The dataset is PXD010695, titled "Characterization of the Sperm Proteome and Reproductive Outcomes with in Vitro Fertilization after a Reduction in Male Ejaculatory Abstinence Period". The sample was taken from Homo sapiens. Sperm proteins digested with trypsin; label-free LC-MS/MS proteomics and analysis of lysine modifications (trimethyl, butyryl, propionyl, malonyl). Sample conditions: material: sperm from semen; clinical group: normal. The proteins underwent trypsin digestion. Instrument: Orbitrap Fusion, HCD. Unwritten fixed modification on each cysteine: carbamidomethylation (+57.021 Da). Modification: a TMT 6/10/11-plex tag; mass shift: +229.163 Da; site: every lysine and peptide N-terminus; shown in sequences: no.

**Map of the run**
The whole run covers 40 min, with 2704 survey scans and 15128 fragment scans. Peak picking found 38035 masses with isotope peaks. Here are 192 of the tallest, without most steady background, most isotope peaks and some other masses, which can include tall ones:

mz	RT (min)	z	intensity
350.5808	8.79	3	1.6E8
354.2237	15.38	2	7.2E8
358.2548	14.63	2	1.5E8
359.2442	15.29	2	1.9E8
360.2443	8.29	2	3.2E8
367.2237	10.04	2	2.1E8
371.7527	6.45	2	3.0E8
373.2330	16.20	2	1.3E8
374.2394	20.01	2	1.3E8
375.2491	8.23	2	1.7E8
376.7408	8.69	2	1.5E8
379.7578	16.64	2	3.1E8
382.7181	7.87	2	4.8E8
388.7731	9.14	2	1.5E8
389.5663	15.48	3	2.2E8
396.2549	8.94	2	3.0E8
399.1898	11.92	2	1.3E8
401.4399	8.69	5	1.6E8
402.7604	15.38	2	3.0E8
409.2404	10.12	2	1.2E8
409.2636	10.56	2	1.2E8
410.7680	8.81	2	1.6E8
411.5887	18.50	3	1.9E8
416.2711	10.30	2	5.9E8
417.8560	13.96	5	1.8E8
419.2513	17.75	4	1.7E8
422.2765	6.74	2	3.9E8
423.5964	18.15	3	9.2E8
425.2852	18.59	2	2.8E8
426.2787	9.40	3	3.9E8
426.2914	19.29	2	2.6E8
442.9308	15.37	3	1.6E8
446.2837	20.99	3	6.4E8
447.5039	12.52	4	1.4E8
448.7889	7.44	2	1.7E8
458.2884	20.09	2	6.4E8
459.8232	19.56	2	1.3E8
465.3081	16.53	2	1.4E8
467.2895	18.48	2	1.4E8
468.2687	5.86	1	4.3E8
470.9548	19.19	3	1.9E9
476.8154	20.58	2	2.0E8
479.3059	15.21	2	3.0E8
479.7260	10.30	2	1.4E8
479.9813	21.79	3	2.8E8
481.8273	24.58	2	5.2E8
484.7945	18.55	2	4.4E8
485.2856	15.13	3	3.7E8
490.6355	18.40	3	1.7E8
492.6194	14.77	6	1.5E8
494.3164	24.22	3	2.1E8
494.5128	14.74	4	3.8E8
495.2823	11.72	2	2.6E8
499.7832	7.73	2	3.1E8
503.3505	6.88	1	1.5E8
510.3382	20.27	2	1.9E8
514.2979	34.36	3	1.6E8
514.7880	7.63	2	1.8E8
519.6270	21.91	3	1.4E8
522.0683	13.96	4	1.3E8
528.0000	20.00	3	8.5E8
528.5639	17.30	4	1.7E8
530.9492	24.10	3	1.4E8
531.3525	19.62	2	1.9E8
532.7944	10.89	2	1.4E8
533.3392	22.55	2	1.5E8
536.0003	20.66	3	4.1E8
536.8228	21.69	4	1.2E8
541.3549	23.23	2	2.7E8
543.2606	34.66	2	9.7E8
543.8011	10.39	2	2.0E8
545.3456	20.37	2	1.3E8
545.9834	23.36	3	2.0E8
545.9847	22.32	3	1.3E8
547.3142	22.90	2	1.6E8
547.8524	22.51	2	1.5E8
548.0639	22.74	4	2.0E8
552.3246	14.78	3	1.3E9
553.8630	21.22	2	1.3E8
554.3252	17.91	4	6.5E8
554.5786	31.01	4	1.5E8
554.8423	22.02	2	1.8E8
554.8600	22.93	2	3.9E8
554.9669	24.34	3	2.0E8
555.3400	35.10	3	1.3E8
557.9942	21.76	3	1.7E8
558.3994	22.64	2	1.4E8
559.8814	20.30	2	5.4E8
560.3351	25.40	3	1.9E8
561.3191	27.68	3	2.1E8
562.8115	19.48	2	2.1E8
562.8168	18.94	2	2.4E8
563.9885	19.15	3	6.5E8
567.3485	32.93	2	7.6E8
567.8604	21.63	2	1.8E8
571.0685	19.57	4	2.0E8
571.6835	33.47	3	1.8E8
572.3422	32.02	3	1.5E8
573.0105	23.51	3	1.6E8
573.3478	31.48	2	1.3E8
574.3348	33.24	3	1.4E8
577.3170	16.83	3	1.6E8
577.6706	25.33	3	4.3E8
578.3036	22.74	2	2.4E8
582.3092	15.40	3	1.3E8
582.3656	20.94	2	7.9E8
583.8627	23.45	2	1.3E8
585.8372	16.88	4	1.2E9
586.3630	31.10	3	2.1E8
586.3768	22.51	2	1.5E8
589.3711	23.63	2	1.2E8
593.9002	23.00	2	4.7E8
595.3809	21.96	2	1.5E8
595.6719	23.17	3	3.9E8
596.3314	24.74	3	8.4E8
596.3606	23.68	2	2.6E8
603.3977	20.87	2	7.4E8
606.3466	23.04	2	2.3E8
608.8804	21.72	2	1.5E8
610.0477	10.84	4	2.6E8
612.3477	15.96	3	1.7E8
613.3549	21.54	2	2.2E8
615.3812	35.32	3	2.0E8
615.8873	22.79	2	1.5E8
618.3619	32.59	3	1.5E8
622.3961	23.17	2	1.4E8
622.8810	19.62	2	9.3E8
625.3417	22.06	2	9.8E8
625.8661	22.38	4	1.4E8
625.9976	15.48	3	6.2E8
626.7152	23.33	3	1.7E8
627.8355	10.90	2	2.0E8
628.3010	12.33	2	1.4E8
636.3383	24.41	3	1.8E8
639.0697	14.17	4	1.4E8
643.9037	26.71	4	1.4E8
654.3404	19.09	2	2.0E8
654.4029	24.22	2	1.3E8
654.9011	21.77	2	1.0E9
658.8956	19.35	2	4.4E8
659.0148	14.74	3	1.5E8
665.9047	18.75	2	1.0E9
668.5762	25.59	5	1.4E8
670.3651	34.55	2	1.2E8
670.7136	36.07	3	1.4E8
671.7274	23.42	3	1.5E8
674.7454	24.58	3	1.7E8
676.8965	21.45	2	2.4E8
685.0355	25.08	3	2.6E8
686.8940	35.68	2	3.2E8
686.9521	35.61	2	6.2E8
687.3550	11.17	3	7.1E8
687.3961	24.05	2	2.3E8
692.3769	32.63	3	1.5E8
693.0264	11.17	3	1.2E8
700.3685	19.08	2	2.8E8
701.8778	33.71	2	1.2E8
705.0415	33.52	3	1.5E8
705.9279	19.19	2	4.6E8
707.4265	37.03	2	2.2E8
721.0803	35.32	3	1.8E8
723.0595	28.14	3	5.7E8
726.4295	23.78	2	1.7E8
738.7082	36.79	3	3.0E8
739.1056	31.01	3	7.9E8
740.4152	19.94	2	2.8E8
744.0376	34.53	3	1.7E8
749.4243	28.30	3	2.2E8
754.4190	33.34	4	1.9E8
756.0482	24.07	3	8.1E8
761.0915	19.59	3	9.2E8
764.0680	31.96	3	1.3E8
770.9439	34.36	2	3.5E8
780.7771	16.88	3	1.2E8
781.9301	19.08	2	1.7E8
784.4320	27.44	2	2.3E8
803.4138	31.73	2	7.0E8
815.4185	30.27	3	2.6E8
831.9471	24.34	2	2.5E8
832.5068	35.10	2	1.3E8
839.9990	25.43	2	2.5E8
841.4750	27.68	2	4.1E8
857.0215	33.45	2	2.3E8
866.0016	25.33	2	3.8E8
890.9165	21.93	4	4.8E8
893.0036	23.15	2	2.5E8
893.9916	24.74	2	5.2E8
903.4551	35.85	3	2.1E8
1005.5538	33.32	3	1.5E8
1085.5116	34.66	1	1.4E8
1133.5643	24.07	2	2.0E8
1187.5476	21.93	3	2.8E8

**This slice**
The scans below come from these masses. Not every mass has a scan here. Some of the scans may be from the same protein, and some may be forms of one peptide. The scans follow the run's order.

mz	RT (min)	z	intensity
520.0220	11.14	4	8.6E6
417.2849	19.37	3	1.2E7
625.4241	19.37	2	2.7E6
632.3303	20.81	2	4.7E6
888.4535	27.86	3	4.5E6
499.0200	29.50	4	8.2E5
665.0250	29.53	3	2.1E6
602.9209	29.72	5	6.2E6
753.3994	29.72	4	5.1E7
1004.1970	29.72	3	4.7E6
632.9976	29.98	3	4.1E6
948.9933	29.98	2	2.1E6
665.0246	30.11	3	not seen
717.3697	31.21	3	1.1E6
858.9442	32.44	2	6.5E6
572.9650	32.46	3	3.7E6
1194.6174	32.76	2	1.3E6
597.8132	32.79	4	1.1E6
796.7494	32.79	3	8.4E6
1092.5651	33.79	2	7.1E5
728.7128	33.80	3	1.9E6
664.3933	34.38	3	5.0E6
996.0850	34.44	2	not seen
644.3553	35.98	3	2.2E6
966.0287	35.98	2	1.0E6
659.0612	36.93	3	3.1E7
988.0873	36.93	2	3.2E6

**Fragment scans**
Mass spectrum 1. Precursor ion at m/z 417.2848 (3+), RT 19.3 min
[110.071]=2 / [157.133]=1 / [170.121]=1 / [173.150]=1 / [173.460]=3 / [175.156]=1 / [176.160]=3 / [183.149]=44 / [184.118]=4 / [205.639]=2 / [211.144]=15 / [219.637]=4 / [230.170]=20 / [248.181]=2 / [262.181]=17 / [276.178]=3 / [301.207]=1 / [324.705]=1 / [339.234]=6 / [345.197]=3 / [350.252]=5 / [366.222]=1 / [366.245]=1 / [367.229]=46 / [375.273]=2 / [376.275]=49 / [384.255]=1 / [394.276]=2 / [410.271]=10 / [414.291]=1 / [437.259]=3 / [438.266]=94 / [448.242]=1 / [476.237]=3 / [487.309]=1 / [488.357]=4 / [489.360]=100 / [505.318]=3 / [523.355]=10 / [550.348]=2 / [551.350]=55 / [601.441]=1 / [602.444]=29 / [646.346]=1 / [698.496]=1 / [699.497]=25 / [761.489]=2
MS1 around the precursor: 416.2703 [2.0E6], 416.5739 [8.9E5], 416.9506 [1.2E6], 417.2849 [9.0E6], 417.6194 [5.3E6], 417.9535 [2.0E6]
Interpreted peaks: y1 +K 376.275, y2 +I 489.360, y3 +I 602.444, y4 +P 699.497, y4 2+ 350.252, b1 +H 367.229, b1 2+ 184.118, b2 +A 438.266, b2 2+ 219.637, b3 +I 551.350, b3 2+ 276.178, b4 2+ +P 324.705, b5 +I 761.489, a1 339.234, a2 410.271, a3 523.355, int(IP-CO) 183.149, int(IP) 211.144, imm(H) 110.071, cleaved tag 230.170
Match: HAIPIIK
Match confidence: 99%
Competing matches: -
From: ATP-dependent RNA helicase DDX3X (DDX3X, O00571) (or a close relative)

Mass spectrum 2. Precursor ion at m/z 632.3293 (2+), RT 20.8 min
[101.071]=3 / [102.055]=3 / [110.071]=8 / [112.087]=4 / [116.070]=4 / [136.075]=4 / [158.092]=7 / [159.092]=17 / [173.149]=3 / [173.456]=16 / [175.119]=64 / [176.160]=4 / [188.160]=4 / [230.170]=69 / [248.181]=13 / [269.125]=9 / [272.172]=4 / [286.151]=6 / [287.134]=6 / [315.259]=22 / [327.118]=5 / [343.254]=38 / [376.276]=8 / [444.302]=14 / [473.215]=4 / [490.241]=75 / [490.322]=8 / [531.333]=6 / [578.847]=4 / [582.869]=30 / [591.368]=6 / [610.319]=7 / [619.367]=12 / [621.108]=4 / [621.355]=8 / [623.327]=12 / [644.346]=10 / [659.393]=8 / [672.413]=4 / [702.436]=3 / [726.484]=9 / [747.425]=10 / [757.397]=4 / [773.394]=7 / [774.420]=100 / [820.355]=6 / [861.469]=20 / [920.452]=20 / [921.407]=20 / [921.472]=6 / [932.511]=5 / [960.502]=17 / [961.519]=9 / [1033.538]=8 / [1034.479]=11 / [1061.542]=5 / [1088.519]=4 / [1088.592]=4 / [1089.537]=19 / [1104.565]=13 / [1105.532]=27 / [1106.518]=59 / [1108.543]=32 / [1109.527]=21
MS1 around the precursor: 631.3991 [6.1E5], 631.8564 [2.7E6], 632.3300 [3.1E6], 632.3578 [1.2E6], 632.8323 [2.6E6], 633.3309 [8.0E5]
Interpreted peaks: y1 +R 175.119, y3 +WE 490.241, y6 +SQD 820.355, y7 +T 921.407, b1 +L 343.254, b2 +T 444.302, b3 +S 531.333, b4 +Q 659.393, b5 +D 774.420, b6 +W 960.502, b7 +E 1089.537, y1-NH3 158.092, y2-H2O 286.151, y2-NH3 287.134, y3-NH3 473.215, b5-NH3 757.397, a1 315.259, a7 1061.542, parent-H2O 2+ 623.327, imm(Q) 101.071, imm(E) 102.055, imm(R-NH3) 112.087, imm(W) 159.092, cleaved tag 230.170
Match: LTSQDWER
Match confidence: 99%
Competing matches: -
From: Alpha-1,3/1,6-mannosyltransferase ALG2 (ALG2, Q9H553)
Probable second peptide in the scan: LFEQNVQR (2+), giving b2 490.322, b3 619.367, y5 644.346, b4 747.425, y6 773.394, b5 861.469, b7 1088.592

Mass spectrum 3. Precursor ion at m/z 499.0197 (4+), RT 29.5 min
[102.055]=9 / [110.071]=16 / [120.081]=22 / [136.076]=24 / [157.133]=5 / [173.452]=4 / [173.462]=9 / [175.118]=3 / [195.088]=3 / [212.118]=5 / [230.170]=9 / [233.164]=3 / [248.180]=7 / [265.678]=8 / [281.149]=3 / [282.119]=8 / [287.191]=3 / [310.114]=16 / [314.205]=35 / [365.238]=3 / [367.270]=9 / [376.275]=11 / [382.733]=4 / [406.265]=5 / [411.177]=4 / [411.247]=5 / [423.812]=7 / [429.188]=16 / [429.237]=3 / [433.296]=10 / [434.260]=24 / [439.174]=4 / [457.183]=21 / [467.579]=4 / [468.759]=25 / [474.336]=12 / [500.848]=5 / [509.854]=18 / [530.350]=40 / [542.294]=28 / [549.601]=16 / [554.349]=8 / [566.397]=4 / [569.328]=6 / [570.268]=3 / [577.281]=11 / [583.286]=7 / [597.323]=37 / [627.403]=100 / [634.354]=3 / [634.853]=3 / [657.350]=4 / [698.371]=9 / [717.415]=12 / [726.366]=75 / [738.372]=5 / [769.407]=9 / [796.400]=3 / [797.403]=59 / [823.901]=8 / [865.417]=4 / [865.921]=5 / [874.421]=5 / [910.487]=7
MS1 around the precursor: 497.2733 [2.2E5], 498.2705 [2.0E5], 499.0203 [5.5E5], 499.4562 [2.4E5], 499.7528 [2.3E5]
Interpreted peaks: y1 +K 376.275, y2 +G 433.296, y3 +P 530.350, y3 2+ 265.678, y4 +P 627.403, y4 2+ 314.205, y5 2+ +H 382.733, y6 2+ +G 411.247, y7 2+ +D 468.759, y8 2+ +F 542.294, y10 2+ +AL 634.354, b1 +G 287.191, b2 +F 434.260, b3 +Y 597.323, b4 +E 726.366, b5 +A 797.403, b6 +L 910.487, a2 406.265, a3 569.328, a4 698.371, a5 769.407, int(GH) 195.088, int(DGH) 310.114, int(FDGH) 457.183, imm(E) 102.055, imm(H) 110.071, imm(F) 120.081, imm(Y) 136.076, cleaved tag 230.170, y10 2+ iso1 634.853
Match: GFYEALFDGHPPGK
Match confidence: 99%
Competing matches: -
From: Isoform 2 of Elongation factor 1-delta (EEF1D, P29692-2)

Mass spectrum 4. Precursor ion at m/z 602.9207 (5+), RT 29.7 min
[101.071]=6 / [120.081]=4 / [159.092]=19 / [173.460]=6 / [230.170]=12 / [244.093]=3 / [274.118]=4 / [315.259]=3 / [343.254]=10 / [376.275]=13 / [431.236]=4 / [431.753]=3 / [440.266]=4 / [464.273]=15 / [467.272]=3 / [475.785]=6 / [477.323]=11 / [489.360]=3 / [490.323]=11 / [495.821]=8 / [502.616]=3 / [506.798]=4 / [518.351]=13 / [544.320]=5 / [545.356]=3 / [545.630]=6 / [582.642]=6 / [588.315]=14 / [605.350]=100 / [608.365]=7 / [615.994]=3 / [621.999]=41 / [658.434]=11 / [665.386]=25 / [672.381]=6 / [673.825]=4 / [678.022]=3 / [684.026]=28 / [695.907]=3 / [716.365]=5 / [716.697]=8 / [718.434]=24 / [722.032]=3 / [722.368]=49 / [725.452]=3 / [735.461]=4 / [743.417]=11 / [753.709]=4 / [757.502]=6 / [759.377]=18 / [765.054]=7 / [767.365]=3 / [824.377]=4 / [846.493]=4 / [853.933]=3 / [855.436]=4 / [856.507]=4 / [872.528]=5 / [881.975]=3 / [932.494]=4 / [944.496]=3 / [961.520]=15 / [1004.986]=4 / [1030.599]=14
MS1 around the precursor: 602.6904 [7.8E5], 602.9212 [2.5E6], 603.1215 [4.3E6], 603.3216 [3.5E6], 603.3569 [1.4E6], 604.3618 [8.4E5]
Interpreted peaks: y1 +K 376.275, y3 +AA 518.351, y5 2+ +KD 495.821, y8 2+ +ERD 695.907, y8 3+ 464.273, y9 3+ +D 502.616, y10 3+ +E 545.630, y11 2+ +Q 881.975, y11 3+ 588.315, y12 2+ +T 932.494, y12 3+ 621.999, y13 3+ +W 684.026, y14 3+ +D 722.368, y15 3+ +Q 765.054, b1 +I 343.254, b2 +F 490.323, b3 +D 605.350, b4 +L 718.434, b5 +Q 846.493, b6 +D 961.520, b17 3+ 855.436, b6-NH3 944.496, a1 315.259, int(QD) 244.093, imm(Q) 101.071, imm(F) 120.081, imm(W) 159.092, cleaved tag 230.170
Match: IFDLQDWTQEDERDKDAAK
Match confidence: 99%
Competing matches: -
From: Succinate--CoA ligase [ADP-forming] subunit beta, mitochondrial (SUCLA2, Q9P2R7)

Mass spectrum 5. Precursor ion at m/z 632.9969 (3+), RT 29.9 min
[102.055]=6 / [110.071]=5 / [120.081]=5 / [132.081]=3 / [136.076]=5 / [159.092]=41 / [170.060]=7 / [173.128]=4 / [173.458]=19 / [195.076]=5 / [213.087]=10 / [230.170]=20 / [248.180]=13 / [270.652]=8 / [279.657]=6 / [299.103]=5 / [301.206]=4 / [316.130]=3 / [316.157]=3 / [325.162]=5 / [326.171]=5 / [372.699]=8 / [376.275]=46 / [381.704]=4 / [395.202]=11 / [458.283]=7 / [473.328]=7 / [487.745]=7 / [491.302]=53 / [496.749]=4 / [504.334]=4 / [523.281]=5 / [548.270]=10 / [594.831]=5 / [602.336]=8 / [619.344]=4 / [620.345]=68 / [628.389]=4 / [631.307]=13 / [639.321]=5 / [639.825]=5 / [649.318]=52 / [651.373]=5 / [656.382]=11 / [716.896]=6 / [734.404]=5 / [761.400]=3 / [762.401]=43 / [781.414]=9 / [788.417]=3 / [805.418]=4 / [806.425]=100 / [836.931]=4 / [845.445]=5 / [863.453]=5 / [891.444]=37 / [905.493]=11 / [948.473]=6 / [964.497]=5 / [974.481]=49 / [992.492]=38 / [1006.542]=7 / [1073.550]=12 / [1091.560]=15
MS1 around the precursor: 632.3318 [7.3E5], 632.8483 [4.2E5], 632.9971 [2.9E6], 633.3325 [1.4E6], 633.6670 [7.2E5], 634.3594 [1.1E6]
Interpreted peaks: y1 +K 376.275, y2 +D 491.302, y3 +E 620.345, y4 +W 806.425, y5 +V 905.493, y6 +T 1006.542, b1 +A 301.206, b3 +SC 548.270, b4 +T 649.318, b5 +L 762.401, b6 +E 891.444, b7 +T 992.492, b8 +V 1091.560, y3-H2O 602.336, y4-H2O 788.417, y4-NH3 2+ 395.202, b4-H2O 631.307, b7-H2O 974.481, b8-H2O 1073.550, a5 734.404, a6 863.453, a7 964.497, int(WE) 316.130, imm(E) 102.055, imm(W) 159.092, cleaved tag 230.170
Match: ASCTLETVWEDK
Match confidence: 99%
Competing matches: -
From: Isoform 2 of Elongation factor 1-delta (EEF1D, P29692-2)

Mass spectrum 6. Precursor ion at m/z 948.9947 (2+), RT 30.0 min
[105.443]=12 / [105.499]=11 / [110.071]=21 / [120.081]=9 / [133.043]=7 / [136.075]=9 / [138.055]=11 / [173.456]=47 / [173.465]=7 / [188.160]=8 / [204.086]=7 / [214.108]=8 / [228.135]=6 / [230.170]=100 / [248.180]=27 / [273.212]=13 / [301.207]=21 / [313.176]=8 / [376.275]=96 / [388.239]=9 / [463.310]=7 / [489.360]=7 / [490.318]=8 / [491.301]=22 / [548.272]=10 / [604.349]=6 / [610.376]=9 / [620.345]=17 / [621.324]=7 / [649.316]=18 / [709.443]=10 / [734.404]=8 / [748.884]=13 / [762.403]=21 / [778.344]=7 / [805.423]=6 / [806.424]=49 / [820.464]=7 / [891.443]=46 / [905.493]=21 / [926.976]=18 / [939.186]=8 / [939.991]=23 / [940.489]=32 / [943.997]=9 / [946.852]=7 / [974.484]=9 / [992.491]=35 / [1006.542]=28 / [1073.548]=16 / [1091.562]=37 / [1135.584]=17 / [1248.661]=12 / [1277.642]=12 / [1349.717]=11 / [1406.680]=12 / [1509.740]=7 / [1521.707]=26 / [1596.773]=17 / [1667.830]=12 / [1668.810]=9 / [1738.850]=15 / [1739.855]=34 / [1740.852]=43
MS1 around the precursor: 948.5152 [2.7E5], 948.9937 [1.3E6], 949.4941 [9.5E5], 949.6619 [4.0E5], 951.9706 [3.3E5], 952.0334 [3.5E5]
The same neutral mass as scan 5, in a different charge state and at about the same time. The peaks in common include that scan's b7, b8, y1, y2, y3, y4, y5 and y6.
Interpreted peaks: y1 +K 376.275, y2 +D 491.301, y3 +E 620.345, y4 +W 806.424, y5 +V 905.493, y6 +T 1006.542, y7 +E 1135.584, y8 +L 1248.661, y9 +T 1349.717, y10 +C 1509.740, y11 +S 1596.773, b1 +A 301.207, b2 +S 388.239, b3 +C 548.272, b4 +T 649.316, b5 +L 762.403, b6 +E 891.443, b7 +T 992.491, b8 +V 1091.562, b9 +W 1277.642, b10 +E 1406.680, b11 +D 1521.707, b7-H2O 974.484, b8-H2O 1073.548, a1 273.212, a4 621.324, a5 734.404, parent-H2O 2+ 939.991, parent-NH3 2+ 940.489, imm(C(cam)) 133.043, cleaved tag 230.170
Match: ASCTLETVWEDK
Match confidence: 99%
Competing matches: -
From: Isoform 2 of Elongation factor 1-delta (EEF1D, P29692-2)

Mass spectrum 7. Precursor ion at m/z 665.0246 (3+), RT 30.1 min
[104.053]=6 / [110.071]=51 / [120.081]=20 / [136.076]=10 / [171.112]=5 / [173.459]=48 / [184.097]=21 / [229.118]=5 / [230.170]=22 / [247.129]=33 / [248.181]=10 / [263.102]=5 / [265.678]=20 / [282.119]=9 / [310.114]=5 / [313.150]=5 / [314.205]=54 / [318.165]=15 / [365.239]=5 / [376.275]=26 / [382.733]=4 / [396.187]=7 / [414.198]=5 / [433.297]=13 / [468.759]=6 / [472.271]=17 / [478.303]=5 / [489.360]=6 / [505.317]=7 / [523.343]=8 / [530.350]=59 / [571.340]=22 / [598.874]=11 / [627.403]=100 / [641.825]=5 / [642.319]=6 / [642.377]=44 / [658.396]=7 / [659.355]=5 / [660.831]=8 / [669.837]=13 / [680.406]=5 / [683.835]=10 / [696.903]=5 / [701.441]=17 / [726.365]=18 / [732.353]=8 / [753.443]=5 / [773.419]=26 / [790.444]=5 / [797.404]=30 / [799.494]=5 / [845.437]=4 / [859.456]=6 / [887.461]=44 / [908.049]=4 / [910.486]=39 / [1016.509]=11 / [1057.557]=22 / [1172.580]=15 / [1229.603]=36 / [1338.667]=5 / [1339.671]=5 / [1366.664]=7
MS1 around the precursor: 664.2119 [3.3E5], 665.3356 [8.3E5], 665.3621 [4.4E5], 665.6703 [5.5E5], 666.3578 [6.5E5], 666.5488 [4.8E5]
The same neutral mass as scan 3, at another charge. Recurring here: scan 3's y1, y2, y3, y3 2+, y4, y4 2+, y5 2+ and y7 2+.
Interpreted peaks: y1 +K 376.275, y2 +G 433.297, y3 +P 530.350, y3 2+ 265.678, y4 +P 627.403, y4 2+ 314.205, y5 2+ +H 382.733, y7 2+ +DG 468.759, b4 726.365, b5 +A 797.404, b6 +L 910.486, b7 +F 1057.557, b8 +D 1172.580, b9 +G 1229.603, b10 +H 1366.664, b10 2+ 683.835, a10 1338.667, parent-NH3 3+ 659.355, int(FD) 263.102, int(DGH) 310.114, imm(H) 110.071, imm(F) 120.081, imm(Y) 136.076, cleaved tag 230.170, a10 iso1 1339.671
Match: GFYEALFDGHPPGK
Match confidence: 99%
Competing matches: -
From: Isoform 2 of Elongation factor 1-delta (EEF1D, P29692-2)

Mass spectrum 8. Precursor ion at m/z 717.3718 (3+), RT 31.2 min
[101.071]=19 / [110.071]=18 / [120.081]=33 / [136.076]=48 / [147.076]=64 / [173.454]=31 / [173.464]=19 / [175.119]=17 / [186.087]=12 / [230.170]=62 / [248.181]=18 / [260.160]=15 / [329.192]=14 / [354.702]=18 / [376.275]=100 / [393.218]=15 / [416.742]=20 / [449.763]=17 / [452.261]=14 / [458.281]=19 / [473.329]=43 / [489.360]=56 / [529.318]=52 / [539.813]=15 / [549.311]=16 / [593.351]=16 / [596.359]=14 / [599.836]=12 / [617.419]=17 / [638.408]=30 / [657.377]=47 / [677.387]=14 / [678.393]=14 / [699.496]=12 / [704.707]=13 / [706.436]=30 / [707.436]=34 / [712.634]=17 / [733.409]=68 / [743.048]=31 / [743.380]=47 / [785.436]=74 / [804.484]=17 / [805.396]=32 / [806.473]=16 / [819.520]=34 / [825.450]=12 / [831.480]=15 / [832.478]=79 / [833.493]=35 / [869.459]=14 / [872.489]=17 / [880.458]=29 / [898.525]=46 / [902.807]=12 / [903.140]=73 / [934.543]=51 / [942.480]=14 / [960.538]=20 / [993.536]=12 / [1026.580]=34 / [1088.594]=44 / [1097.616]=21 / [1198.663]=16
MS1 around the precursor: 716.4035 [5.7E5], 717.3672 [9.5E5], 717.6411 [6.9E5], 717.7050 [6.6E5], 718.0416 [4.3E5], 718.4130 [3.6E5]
Interpreted peaks: y1 +Q 147.076, y2 +I 260.160, b2 +DI 458.281, b3 +A 529.318, b4 +Q 657.377, b5 +Q 785.436, b6 +L 898.525, b7 +Q 1026.580, b8 +A 1097.616, b9 +T 1198.663, imm(Q) 101.071, cleaved tag 230.170
Match: DIAQQLQATCTSLGSSIQ
Match confidence: 99%
Competing matches: -
From: Perilipin-3 (PLIN3, O60664)

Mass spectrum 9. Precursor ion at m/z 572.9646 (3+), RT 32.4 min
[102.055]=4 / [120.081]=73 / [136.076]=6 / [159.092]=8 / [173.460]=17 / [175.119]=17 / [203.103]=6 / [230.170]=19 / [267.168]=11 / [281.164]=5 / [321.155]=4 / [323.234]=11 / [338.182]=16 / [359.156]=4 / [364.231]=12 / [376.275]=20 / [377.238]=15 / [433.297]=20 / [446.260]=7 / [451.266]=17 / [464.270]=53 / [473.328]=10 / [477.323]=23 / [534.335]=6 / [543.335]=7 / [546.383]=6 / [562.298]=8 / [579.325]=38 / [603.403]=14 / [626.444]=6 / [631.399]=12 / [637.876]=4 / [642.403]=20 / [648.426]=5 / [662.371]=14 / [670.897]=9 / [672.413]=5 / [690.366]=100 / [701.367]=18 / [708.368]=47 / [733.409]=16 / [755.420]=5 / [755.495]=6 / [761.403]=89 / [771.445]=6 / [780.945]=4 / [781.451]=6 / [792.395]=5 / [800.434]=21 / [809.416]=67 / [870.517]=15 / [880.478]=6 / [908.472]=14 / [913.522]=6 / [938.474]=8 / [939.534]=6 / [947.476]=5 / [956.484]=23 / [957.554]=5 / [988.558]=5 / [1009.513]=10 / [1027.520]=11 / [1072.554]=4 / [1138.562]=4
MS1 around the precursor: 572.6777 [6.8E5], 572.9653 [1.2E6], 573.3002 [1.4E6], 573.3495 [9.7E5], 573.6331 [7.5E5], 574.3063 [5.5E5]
Interpreted peaks: y1 +R 175.119, y2 +Y 338.182, y3 +L 451.266, y4 +Q 579.325, y5 +E 708.368, y6 +T 809.416, y7 +F 956.484, y8 +A 1027.520, b1 +F 377.238, b2 +S 464.270, b4 +PE 690.366, b5 +A 761.403, b6 +F 908.472, b7 +T 1009.513, b8 +E 1138.562, y2-NH3 321.155, y4-NH3 562.298, y6-NH3 792.395, y7-H2O 938.474, b2-H2O 446.260, a4 662.371, a5 733.409, a6 880.478, int(TEQ) 359.156, imm(E) 102.055, imm(F) 120.081, imm(Y) 136.076, cleaved tag 230.170
Match: FSPEAFTEQLYR
Match confidence: 99%
Competing matches: -
From: Alpha-1,3/1,6-mannosyltransferase ALG2 (ALG2, Q9H553)
Probable second peptide in the scan: NIEDVIAQGIGK (3+), giving y1 376.275, y2 433.297, y3 546.383, y4 603.403, b4 701.367, b5 800.434, b6 913.522

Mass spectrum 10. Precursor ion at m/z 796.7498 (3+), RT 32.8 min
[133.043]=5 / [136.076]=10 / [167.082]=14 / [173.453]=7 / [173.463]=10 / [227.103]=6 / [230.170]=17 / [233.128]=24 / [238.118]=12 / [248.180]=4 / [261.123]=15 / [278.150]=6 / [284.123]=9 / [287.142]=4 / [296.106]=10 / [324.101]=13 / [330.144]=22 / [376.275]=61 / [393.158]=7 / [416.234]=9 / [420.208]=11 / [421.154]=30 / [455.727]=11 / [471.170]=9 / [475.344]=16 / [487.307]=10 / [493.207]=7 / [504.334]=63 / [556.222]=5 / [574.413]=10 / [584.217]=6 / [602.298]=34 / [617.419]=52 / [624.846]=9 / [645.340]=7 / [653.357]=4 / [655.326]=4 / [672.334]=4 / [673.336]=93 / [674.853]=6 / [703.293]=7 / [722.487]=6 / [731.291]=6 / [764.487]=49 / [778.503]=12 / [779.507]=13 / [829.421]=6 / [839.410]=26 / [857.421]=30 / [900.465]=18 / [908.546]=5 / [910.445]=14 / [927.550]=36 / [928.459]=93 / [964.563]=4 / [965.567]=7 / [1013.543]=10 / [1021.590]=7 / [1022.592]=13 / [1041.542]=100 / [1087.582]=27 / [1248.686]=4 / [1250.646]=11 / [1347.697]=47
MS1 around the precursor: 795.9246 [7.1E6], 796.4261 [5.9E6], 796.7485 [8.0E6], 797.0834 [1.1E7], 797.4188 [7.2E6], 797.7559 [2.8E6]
Interpreted peaks: y1 +K 376.275, y2 +Q 504.334, y3 +L 617.419, y4 +F 764.487, y5 +Y 927.550, y6 +C 1087.582, y7 +Y 1250.646, y8 +P 1347.697, b2 +AD 416.234, b4 +GE 602.298, b5 +A 673.336, b7 +PS 857.421, b8 +A 928.459, b9 +L 1041.542, y2-NH3 487.307, b5-H2O 655.326, b7-H2O 839.410, b8-H2O 910.445, a5 645.340, a7 829.421, a8 900.465, a9 1013.543, int(PY-CO) 233.128, int(PY) 261.123, int(YC-CO) 296.106, int(YC) 324.101, int(PYC) 421.154, int(CYF) 471.170, int(PYCY) 584.217, int(PYCYF) 731.291, imm(C(cam)) 133.043, imm(Y) 136.076, cleaved tag 230.170
Match: ADGEAPSALPYCYFLQK
Match confidence: 99%
Competing matches: -
From: Isoform 2 of Elongation factor 1-delta (EEF1D, P29692-2)

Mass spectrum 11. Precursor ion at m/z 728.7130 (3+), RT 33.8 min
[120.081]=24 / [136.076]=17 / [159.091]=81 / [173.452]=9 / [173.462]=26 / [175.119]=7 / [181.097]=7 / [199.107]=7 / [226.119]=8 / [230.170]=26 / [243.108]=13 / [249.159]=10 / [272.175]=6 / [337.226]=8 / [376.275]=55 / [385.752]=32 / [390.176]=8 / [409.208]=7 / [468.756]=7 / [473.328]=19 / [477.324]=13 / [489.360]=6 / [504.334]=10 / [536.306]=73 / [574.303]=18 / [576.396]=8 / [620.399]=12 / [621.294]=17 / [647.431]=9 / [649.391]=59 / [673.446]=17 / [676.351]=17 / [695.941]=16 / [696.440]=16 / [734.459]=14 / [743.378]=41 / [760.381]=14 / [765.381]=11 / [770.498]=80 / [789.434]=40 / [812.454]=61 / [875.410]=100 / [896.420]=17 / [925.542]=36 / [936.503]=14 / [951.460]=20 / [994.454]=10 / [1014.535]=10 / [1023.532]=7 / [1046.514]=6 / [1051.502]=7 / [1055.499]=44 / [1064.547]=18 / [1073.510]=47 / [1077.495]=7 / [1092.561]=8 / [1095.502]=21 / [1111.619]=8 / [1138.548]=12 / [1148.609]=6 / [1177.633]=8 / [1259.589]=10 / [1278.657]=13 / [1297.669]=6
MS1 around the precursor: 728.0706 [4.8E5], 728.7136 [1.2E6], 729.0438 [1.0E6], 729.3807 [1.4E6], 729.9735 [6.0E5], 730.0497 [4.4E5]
Interpreted peaks: y1 +K 376.275, y2 +C 536.306, y3 +L 649.391, y4 +Y 812.454, y5 +L 925.542, y6 +W 1111.619, b3 +ESQ 574.303, b4 +W 760.381, b5 +D 875.410, b7 +PT 1073.510, b8 +W 1259.589, b7-H2O 1055.499, parent 2+ 1092.561, int(PT-H2O) 181.097, int(PT) 199.107, imm(Y) 136.076, imm(W) 159.091, cleaved tag 230.170
Match: ESQWDPTWLYLCK
Match confidence: 99%
Competing matches: -
From: Isoform 2 of Ankyrin repeat and MYND domain-containing protein 1 (ANKMY1, Q9P2S6-2) (or a close relative)

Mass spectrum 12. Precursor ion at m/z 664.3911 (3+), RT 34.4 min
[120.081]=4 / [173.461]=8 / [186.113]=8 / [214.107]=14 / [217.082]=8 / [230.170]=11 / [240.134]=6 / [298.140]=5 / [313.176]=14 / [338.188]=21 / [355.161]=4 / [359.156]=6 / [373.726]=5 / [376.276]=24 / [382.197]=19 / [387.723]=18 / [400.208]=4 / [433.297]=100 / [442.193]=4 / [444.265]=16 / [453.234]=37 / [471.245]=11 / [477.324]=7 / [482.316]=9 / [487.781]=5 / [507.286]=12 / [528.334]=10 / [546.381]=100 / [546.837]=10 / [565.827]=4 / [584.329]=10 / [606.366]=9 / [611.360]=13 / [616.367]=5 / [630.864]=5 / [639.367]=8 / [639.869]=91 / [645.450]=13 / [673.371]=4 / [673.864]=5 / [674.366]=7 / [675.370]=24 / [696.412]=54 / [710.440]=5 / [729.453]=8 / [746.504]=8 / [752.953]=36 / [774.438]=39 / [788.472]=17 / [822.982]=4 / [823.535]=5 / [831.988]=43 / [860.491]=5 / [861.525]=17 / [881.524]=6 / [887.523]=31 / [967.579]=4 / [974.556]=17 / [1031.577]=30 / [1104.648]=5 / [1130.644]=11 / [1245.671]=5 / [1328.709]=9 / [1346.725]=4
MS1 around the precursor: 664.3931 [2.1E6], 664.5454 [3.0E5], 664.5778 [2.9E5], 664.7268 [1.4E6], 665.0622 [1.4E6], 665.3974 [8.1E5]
Interpreted peaks: y1 +K 376.276, y2 +G 433.297, y3 +L 546.381, y4 +V 645.450, y5 +T 746.504, y6 +D 861.525, y9 +SGV 1104.648, b3 +LGQ 528.334, b4 +M[Oxidation] 675.370, b5 +V 774.438, b6 +L 887.523, b7 +S 974.556, b8 +G 1031.577, b9 +V 1130.644, b10 +D 1245.671, b11 +T 1346.725, b5-CH4SO 710.440, b8-CH4SO 967.579, b11-H2O 1328.709, int(DT) 217.082, int(SGVD) 359.156, cleaved tag 230.170
Match: LGQM[Oxidation]VLSGVDTVLGK
Match confidence: 99%
Competing matches: -
From: Perilipin-3 (PLIN3, O60664)

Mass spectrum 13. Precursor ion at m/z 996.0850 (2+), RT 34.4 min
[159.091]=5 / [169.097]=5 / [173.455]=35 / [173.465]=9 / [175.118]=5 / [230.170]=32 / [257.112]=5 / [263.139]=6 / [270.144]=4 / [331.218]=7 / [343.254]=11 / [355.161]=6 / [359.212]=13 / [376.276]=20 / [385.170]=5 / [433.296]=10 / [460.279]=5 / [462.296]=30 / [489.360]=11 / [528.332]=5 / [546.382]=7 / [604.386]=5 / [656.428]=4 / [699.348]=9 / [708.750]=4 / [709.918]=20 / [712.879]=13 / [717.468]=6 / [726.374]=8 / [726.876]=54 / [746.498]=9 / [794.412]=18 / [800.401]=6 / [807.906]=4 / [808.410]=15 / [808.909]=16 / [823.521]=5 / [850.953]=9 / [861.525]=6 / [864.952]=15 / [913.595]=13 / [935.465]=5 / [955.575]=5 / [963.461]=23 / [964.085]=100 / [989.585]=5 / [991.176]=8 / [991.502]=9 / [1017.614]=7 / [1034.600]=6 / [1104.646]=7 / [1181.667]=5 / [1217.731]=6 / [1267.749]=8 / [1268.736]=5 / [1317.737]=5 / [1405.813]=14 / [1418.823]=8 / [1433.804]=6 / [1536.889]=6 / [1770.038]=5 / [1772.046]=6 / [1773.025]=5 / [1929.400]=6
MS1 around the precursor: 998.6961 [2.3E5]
The same neutral mass as scan 12, in a different charge state and at about the same time. The peaks in common include that scan's b3, y1, y2, y3, y5, y6 and y9.
Interpreted peaks: y1 +K 376.276, y2 +G 433.296, y3 +L 546.382, y5 +TV 746.498, y6 +D 861.525, y8 +GV 1017.614, y9 +S 1104.646, y10 +L 1217.731, b1 +L 343.254, b3 +GQ 528.332, b6-CH4SO 823.521, b10-CH4SO 1181.667, parent-CH4SO 2+ 964.085, cleaved tag 230.170
Match: LGQM[Oxidation]VLSGVDTVLGK
Match confidence: 90%
Competing matches: -
From: Perilipin-3 (PLIN3, O60664)

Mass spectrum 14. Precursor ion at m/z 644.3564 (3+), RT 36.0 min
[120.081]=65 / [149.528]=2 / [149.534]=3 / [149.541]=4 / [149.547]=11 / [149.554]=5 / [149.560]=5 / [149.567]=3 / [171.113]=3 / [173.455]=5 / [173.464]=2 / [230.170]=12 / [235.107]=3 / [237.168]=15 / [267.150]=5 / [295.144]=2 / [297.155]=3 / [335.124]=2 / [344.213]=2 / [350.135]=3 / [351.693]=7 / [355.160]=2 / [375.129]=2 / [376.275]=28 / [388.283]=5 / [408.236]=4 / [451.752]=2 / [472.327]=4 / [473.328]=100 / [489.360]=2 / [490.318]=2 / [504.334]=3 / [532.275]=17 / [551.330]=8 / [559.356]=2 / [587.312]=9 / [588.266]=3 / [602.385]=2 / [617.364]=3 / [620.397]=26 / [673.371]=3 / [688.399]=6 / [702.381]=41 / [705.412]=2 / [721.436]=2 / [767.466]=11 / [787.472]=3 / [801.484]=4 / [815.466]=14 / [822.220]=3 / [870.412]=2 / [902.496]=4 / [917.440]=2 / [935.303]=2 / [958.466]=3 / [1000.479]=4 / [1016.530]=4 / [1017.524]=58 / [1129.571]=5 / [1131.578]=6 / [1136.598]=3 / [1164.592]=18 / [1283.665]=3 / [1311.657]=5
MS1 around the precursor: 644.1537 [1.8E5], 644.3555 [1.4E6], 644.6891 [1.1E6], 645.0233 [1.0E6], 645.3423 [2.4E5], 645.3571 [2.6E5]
Interpreted peaks: y1 +K 376.275, y2 +P 473.328, y2 2+ 237.168, y3 +F 620.397, y4 +F 767.466, b1 +N 344.213, b3 +GM 532.275, b5 +IG 702.381, b6 +L 815.466, b7 +S 902.496, b8 +D 1017.524, b9 +F 1164.592, b10 +F 1311.657, y3-H2O 602.385, a6 787.472, a9 1136.598, a10 1283.665, int(IG) 171.113, int(FF-CO) 267.150, int(FF) 295.144, int(SDF) 350.135, imm(F) 120.081, cleaved tag 230.170
Match: NGMIGLSDFFFPK
Match confidence: 99%
Competing matches: -
From: Ropporin-1-like protein (ROPN1L, Q96C74)
Probable second peptide in the scan: GLGTDEDTLIEILASR (3+), giving y5 559.356, b5 673.371, y6 688.399, y7 801.484, b7 917.440, b9 1131.578

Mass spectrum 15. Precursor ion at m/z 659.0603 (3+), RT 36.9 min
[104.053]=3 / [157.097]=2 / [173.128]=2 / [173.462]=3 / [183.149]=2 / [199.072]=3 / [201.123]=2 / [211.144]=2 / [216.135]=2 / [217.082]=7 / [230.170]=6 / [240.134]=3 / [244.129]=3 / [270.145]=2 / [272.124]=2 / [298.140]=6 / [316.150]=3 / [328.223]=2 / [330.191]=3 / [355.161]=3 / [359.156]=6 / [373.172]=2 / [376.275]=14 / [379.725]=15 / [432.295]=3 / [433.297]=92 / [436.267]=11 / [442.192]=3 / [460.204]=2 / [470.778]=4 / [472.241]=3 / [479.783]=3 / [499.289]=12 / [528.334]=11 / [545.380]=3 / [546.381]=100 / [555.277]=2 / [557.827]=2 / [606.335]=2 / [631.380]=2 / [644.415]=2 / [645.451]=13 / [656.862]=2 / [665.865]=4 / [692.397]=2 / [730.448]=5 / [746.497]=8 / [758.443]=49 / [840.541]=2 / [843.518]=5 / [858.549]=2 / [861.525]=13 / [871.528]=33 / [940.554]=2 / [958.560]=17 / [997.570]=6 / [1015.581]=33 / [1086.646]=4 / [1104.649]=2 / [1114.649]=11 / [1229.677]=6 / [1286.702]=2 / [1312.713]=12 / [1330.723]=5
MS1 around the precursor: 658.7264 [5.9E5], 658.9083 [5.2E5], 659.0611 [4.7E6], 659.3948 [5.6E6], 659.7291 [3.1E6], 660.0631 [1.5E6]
Against scan 12, this peptide measures about 15.99 Da lighter. The peaks in common include scan 12's b3, y1, y2, y3, y4, y5, y6 and y9. Moved by the same mass: that scan's b5 to 758.443, b6 to 871.528, b7 to 958.560, b8 to 1015.581, b9 to 1114.649.
Interpreted peaks: y1 +K 376.275, y2 +G 433.297, y3 +L 546.381, y4 +V 645.451, y5 +T 746.497, y6 +D 861.525, y9 +SGV 1104.649, b3 +LGQ 528.334, b5 +MV 758.443, b6 +L 871.528, b7 +S 958.560, b8 +G 1015.581, b9 +V 1114.649, b10 +D 1229.677, b11 +T 1330.723, y6-H2O 843.518, b7-H2O 940.554, b8-H2O 997.570, b11-H2O 1312.713, a5 730.448, int(GV) 157.097, int(LS-CO) 173.128, int(DT-H2O) 199.072, int(LS) 201.123, int(DT) 217.082, int(SGV) 244.129, int(GVD) 272.124, int(VDT-H2O) 298.140, int(VDT) 316.150, int(SGVD) 359.156, int(GVDT) 373.172, imm(M) 104.053, cleaved tag 230.170
Match: LGQMVLSGVDTVLGK
Match confidence: 99%
Competing matches: -
From: Perilipin-3 (PLIN3, O60664)

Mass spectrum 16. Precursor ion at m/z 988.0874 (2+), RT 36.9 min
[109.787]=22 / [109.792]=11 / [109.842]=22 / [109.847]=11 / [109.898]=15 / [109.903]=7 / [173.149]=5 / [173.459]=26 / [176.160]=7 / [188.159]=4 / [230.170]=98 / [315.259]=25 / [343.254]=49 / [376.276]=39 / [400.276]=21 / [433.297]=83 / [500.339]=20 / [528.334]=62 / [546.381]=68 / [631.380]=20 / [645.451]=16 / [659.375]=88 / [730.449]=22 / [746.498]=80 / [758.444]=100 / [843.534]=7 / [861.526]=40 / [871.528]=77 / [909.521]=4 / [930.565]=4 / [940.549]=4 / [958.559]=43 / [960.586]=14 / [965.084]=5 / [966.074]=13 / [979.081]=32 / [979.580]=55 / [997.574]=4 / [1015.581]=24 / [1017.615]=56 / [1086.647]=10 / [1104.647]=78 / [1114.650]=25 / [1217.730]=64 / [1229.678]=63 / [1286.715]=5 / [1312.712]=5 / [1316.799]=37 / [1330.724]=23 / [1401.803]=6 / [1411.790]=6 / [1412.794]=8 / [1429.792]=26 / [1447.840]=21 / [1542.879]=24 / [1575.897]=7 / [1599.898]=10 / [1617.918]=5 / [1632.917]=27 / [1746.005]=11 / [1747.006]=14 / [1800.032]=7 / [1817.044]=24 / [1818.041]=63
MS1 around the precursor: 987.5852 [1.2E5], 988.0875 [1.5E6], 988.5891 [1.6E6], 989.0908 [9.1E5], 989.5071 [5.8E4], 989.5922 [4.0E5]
Same neutral mass as scan 15, at another charge and at about the same time. Shared peaks include that scan's b11, y1, y2, y3, y4, y5, y6 and y9.
Interpreted peaks: y1 +K 376.276, y2 +G 433.297, y3 +L 546.381, y4 +V 645.451, y5 +T 746.498, y6 +D 861.526, y7 +V 960.586, y8 +G 1017.615, y9 +S 1104.647, y10 +L 1217.730, y11 +V 1316.799, y12 +M 1447.840, y13 +Q 1575.897, y14 +G 1632.917, b1 +L 343.254, b2 +G 400.276, b3 +Q 528.334, b4 +M 659.375, b5 +V 758.444, b6 +L 871.528, b7 +S 958.559, b8 +G 1015.581, b9 +V 1114.650, b10 +D 1229.678, b11 +T 1330.724, b12 +V 1429.792, b13 +L 1542.879, b14 +G 1599.898, b7-H2O 940.549, b8-H2O 997.574, b11-H2O 1312.712, b12-H2O 1411.790, a1 315.259, a3 500.339, a4 631.380, a5 730.449, a6 843.534, a7 930.565, a9 1086.647, a12 1401.803, parent-H2O 2+ 979.081, parent-NH3 2+ 979.580, cleaved tag 230.170, b12-H2O iso1 1412.794
Match: LGQMVLSGVDTVLGK
Match confidence: 99%
Competing matches: -
From: Perilipin-3 (PLIN3, O60664)

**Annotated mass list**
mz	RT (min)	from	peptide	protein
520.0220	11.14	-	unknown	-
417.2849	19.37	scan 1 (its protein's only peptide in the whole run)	HAIPIIK	DDX3X (or a close relative) (rests on one peptide)
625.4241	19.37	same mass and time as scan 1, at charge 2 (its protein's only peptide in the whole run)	HAIPIIK	DDX3X (or a close relative) (rests on one peptide)
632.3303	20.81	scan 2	LTSQDWER	ALG2
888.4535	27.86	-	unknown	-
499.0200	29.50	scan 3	GFYEALFDGHPPGK	EEF1D
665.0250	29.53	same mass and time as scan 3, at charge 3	GFYEALFDGHPPGK	EEF1D
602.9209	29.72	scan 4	IFDLQDWTQEDERDKDAAK	SUCLA2
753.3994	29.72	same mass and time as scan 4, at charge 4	IFDLQDWTQEDERDKDAAK	SUCLA2
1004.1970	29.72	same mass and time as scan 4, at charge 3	IFDLQDWTQEDERDKDAAK	SUCLA2
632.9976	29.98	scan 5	ASCTLETVWEDK	EEF1D
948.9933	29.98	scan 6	ASCTLETVWEDK	EEF1D
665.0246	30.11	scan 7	GFYEALFDGHPPGK	EEF1D
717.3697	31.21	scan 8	DIAQQLQATCTSLGSSIQ	PLIN3
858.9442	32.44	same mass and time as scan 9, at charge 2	FSPEAFTEQLYR	ALG2
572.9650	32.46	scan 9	FSPEAFTEQLYR	ALG2
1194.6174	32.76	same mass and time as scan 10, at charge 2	ADGEAPSALPYCYFLQK	EEF1D
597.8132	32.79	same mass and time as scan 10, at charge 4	ADGEAPSALPYCYFLQK	EEF1D
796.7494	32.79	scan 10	ADGEAPSALPYCYFLQK	EEF1D
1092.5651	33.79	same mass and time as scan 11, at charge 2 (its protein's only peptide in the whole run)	ESQWDPTWLYLCK	ANKMY1 (or a close relative) (rests on one peptide)
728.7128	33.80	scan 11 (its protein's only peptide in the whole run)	ESQWDPTWLYLCK	ANKMY1 (or a close relative) (rests on one peptide)
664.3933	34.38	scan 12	LGQM[Oxidation]VLSGVDTVLGK	PLIN3
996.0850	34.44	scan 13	LGQM[Oxidation]VLSGVDTVLGK	PLIN3
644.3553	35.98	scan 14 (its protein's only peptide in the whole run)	NGMIGLSDFFFPK	ROPN1L (rests on one peptide)
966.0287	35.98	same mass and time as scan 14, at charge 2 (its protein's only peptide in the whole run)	NGMIGLSDFFFPK	ROPN1L (rests on one peptide)
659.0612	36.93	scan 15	LGQMVLSGVDTVLGK	PLIN3
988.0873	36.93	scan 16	LGQMVLSGVDTVLGK	PLIN3

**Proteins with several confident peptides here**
- Scans 2 and 9: 2 peptides of Alpha-1,3/1,6-mannosyltransferase ALG2 (ALG2, Q9H553). These scans cover residues 254-261 and 398-409 of its 416 residues.
- Scans 3, 5, 6, 7 and 10: 3 peptides of Isoform 2 of Elongation factor 1-delta (EEF1D, P29692-2). These scans cover residues 6-17, 245-258 and 294-310 of its 647 residues.
- Scans 8, 12, 13, 15 and 16: 2 peptides of Perilipin-3 (PLIN3, O60664). These scans cover residues 181-195 and 332-349 of its 434 residues.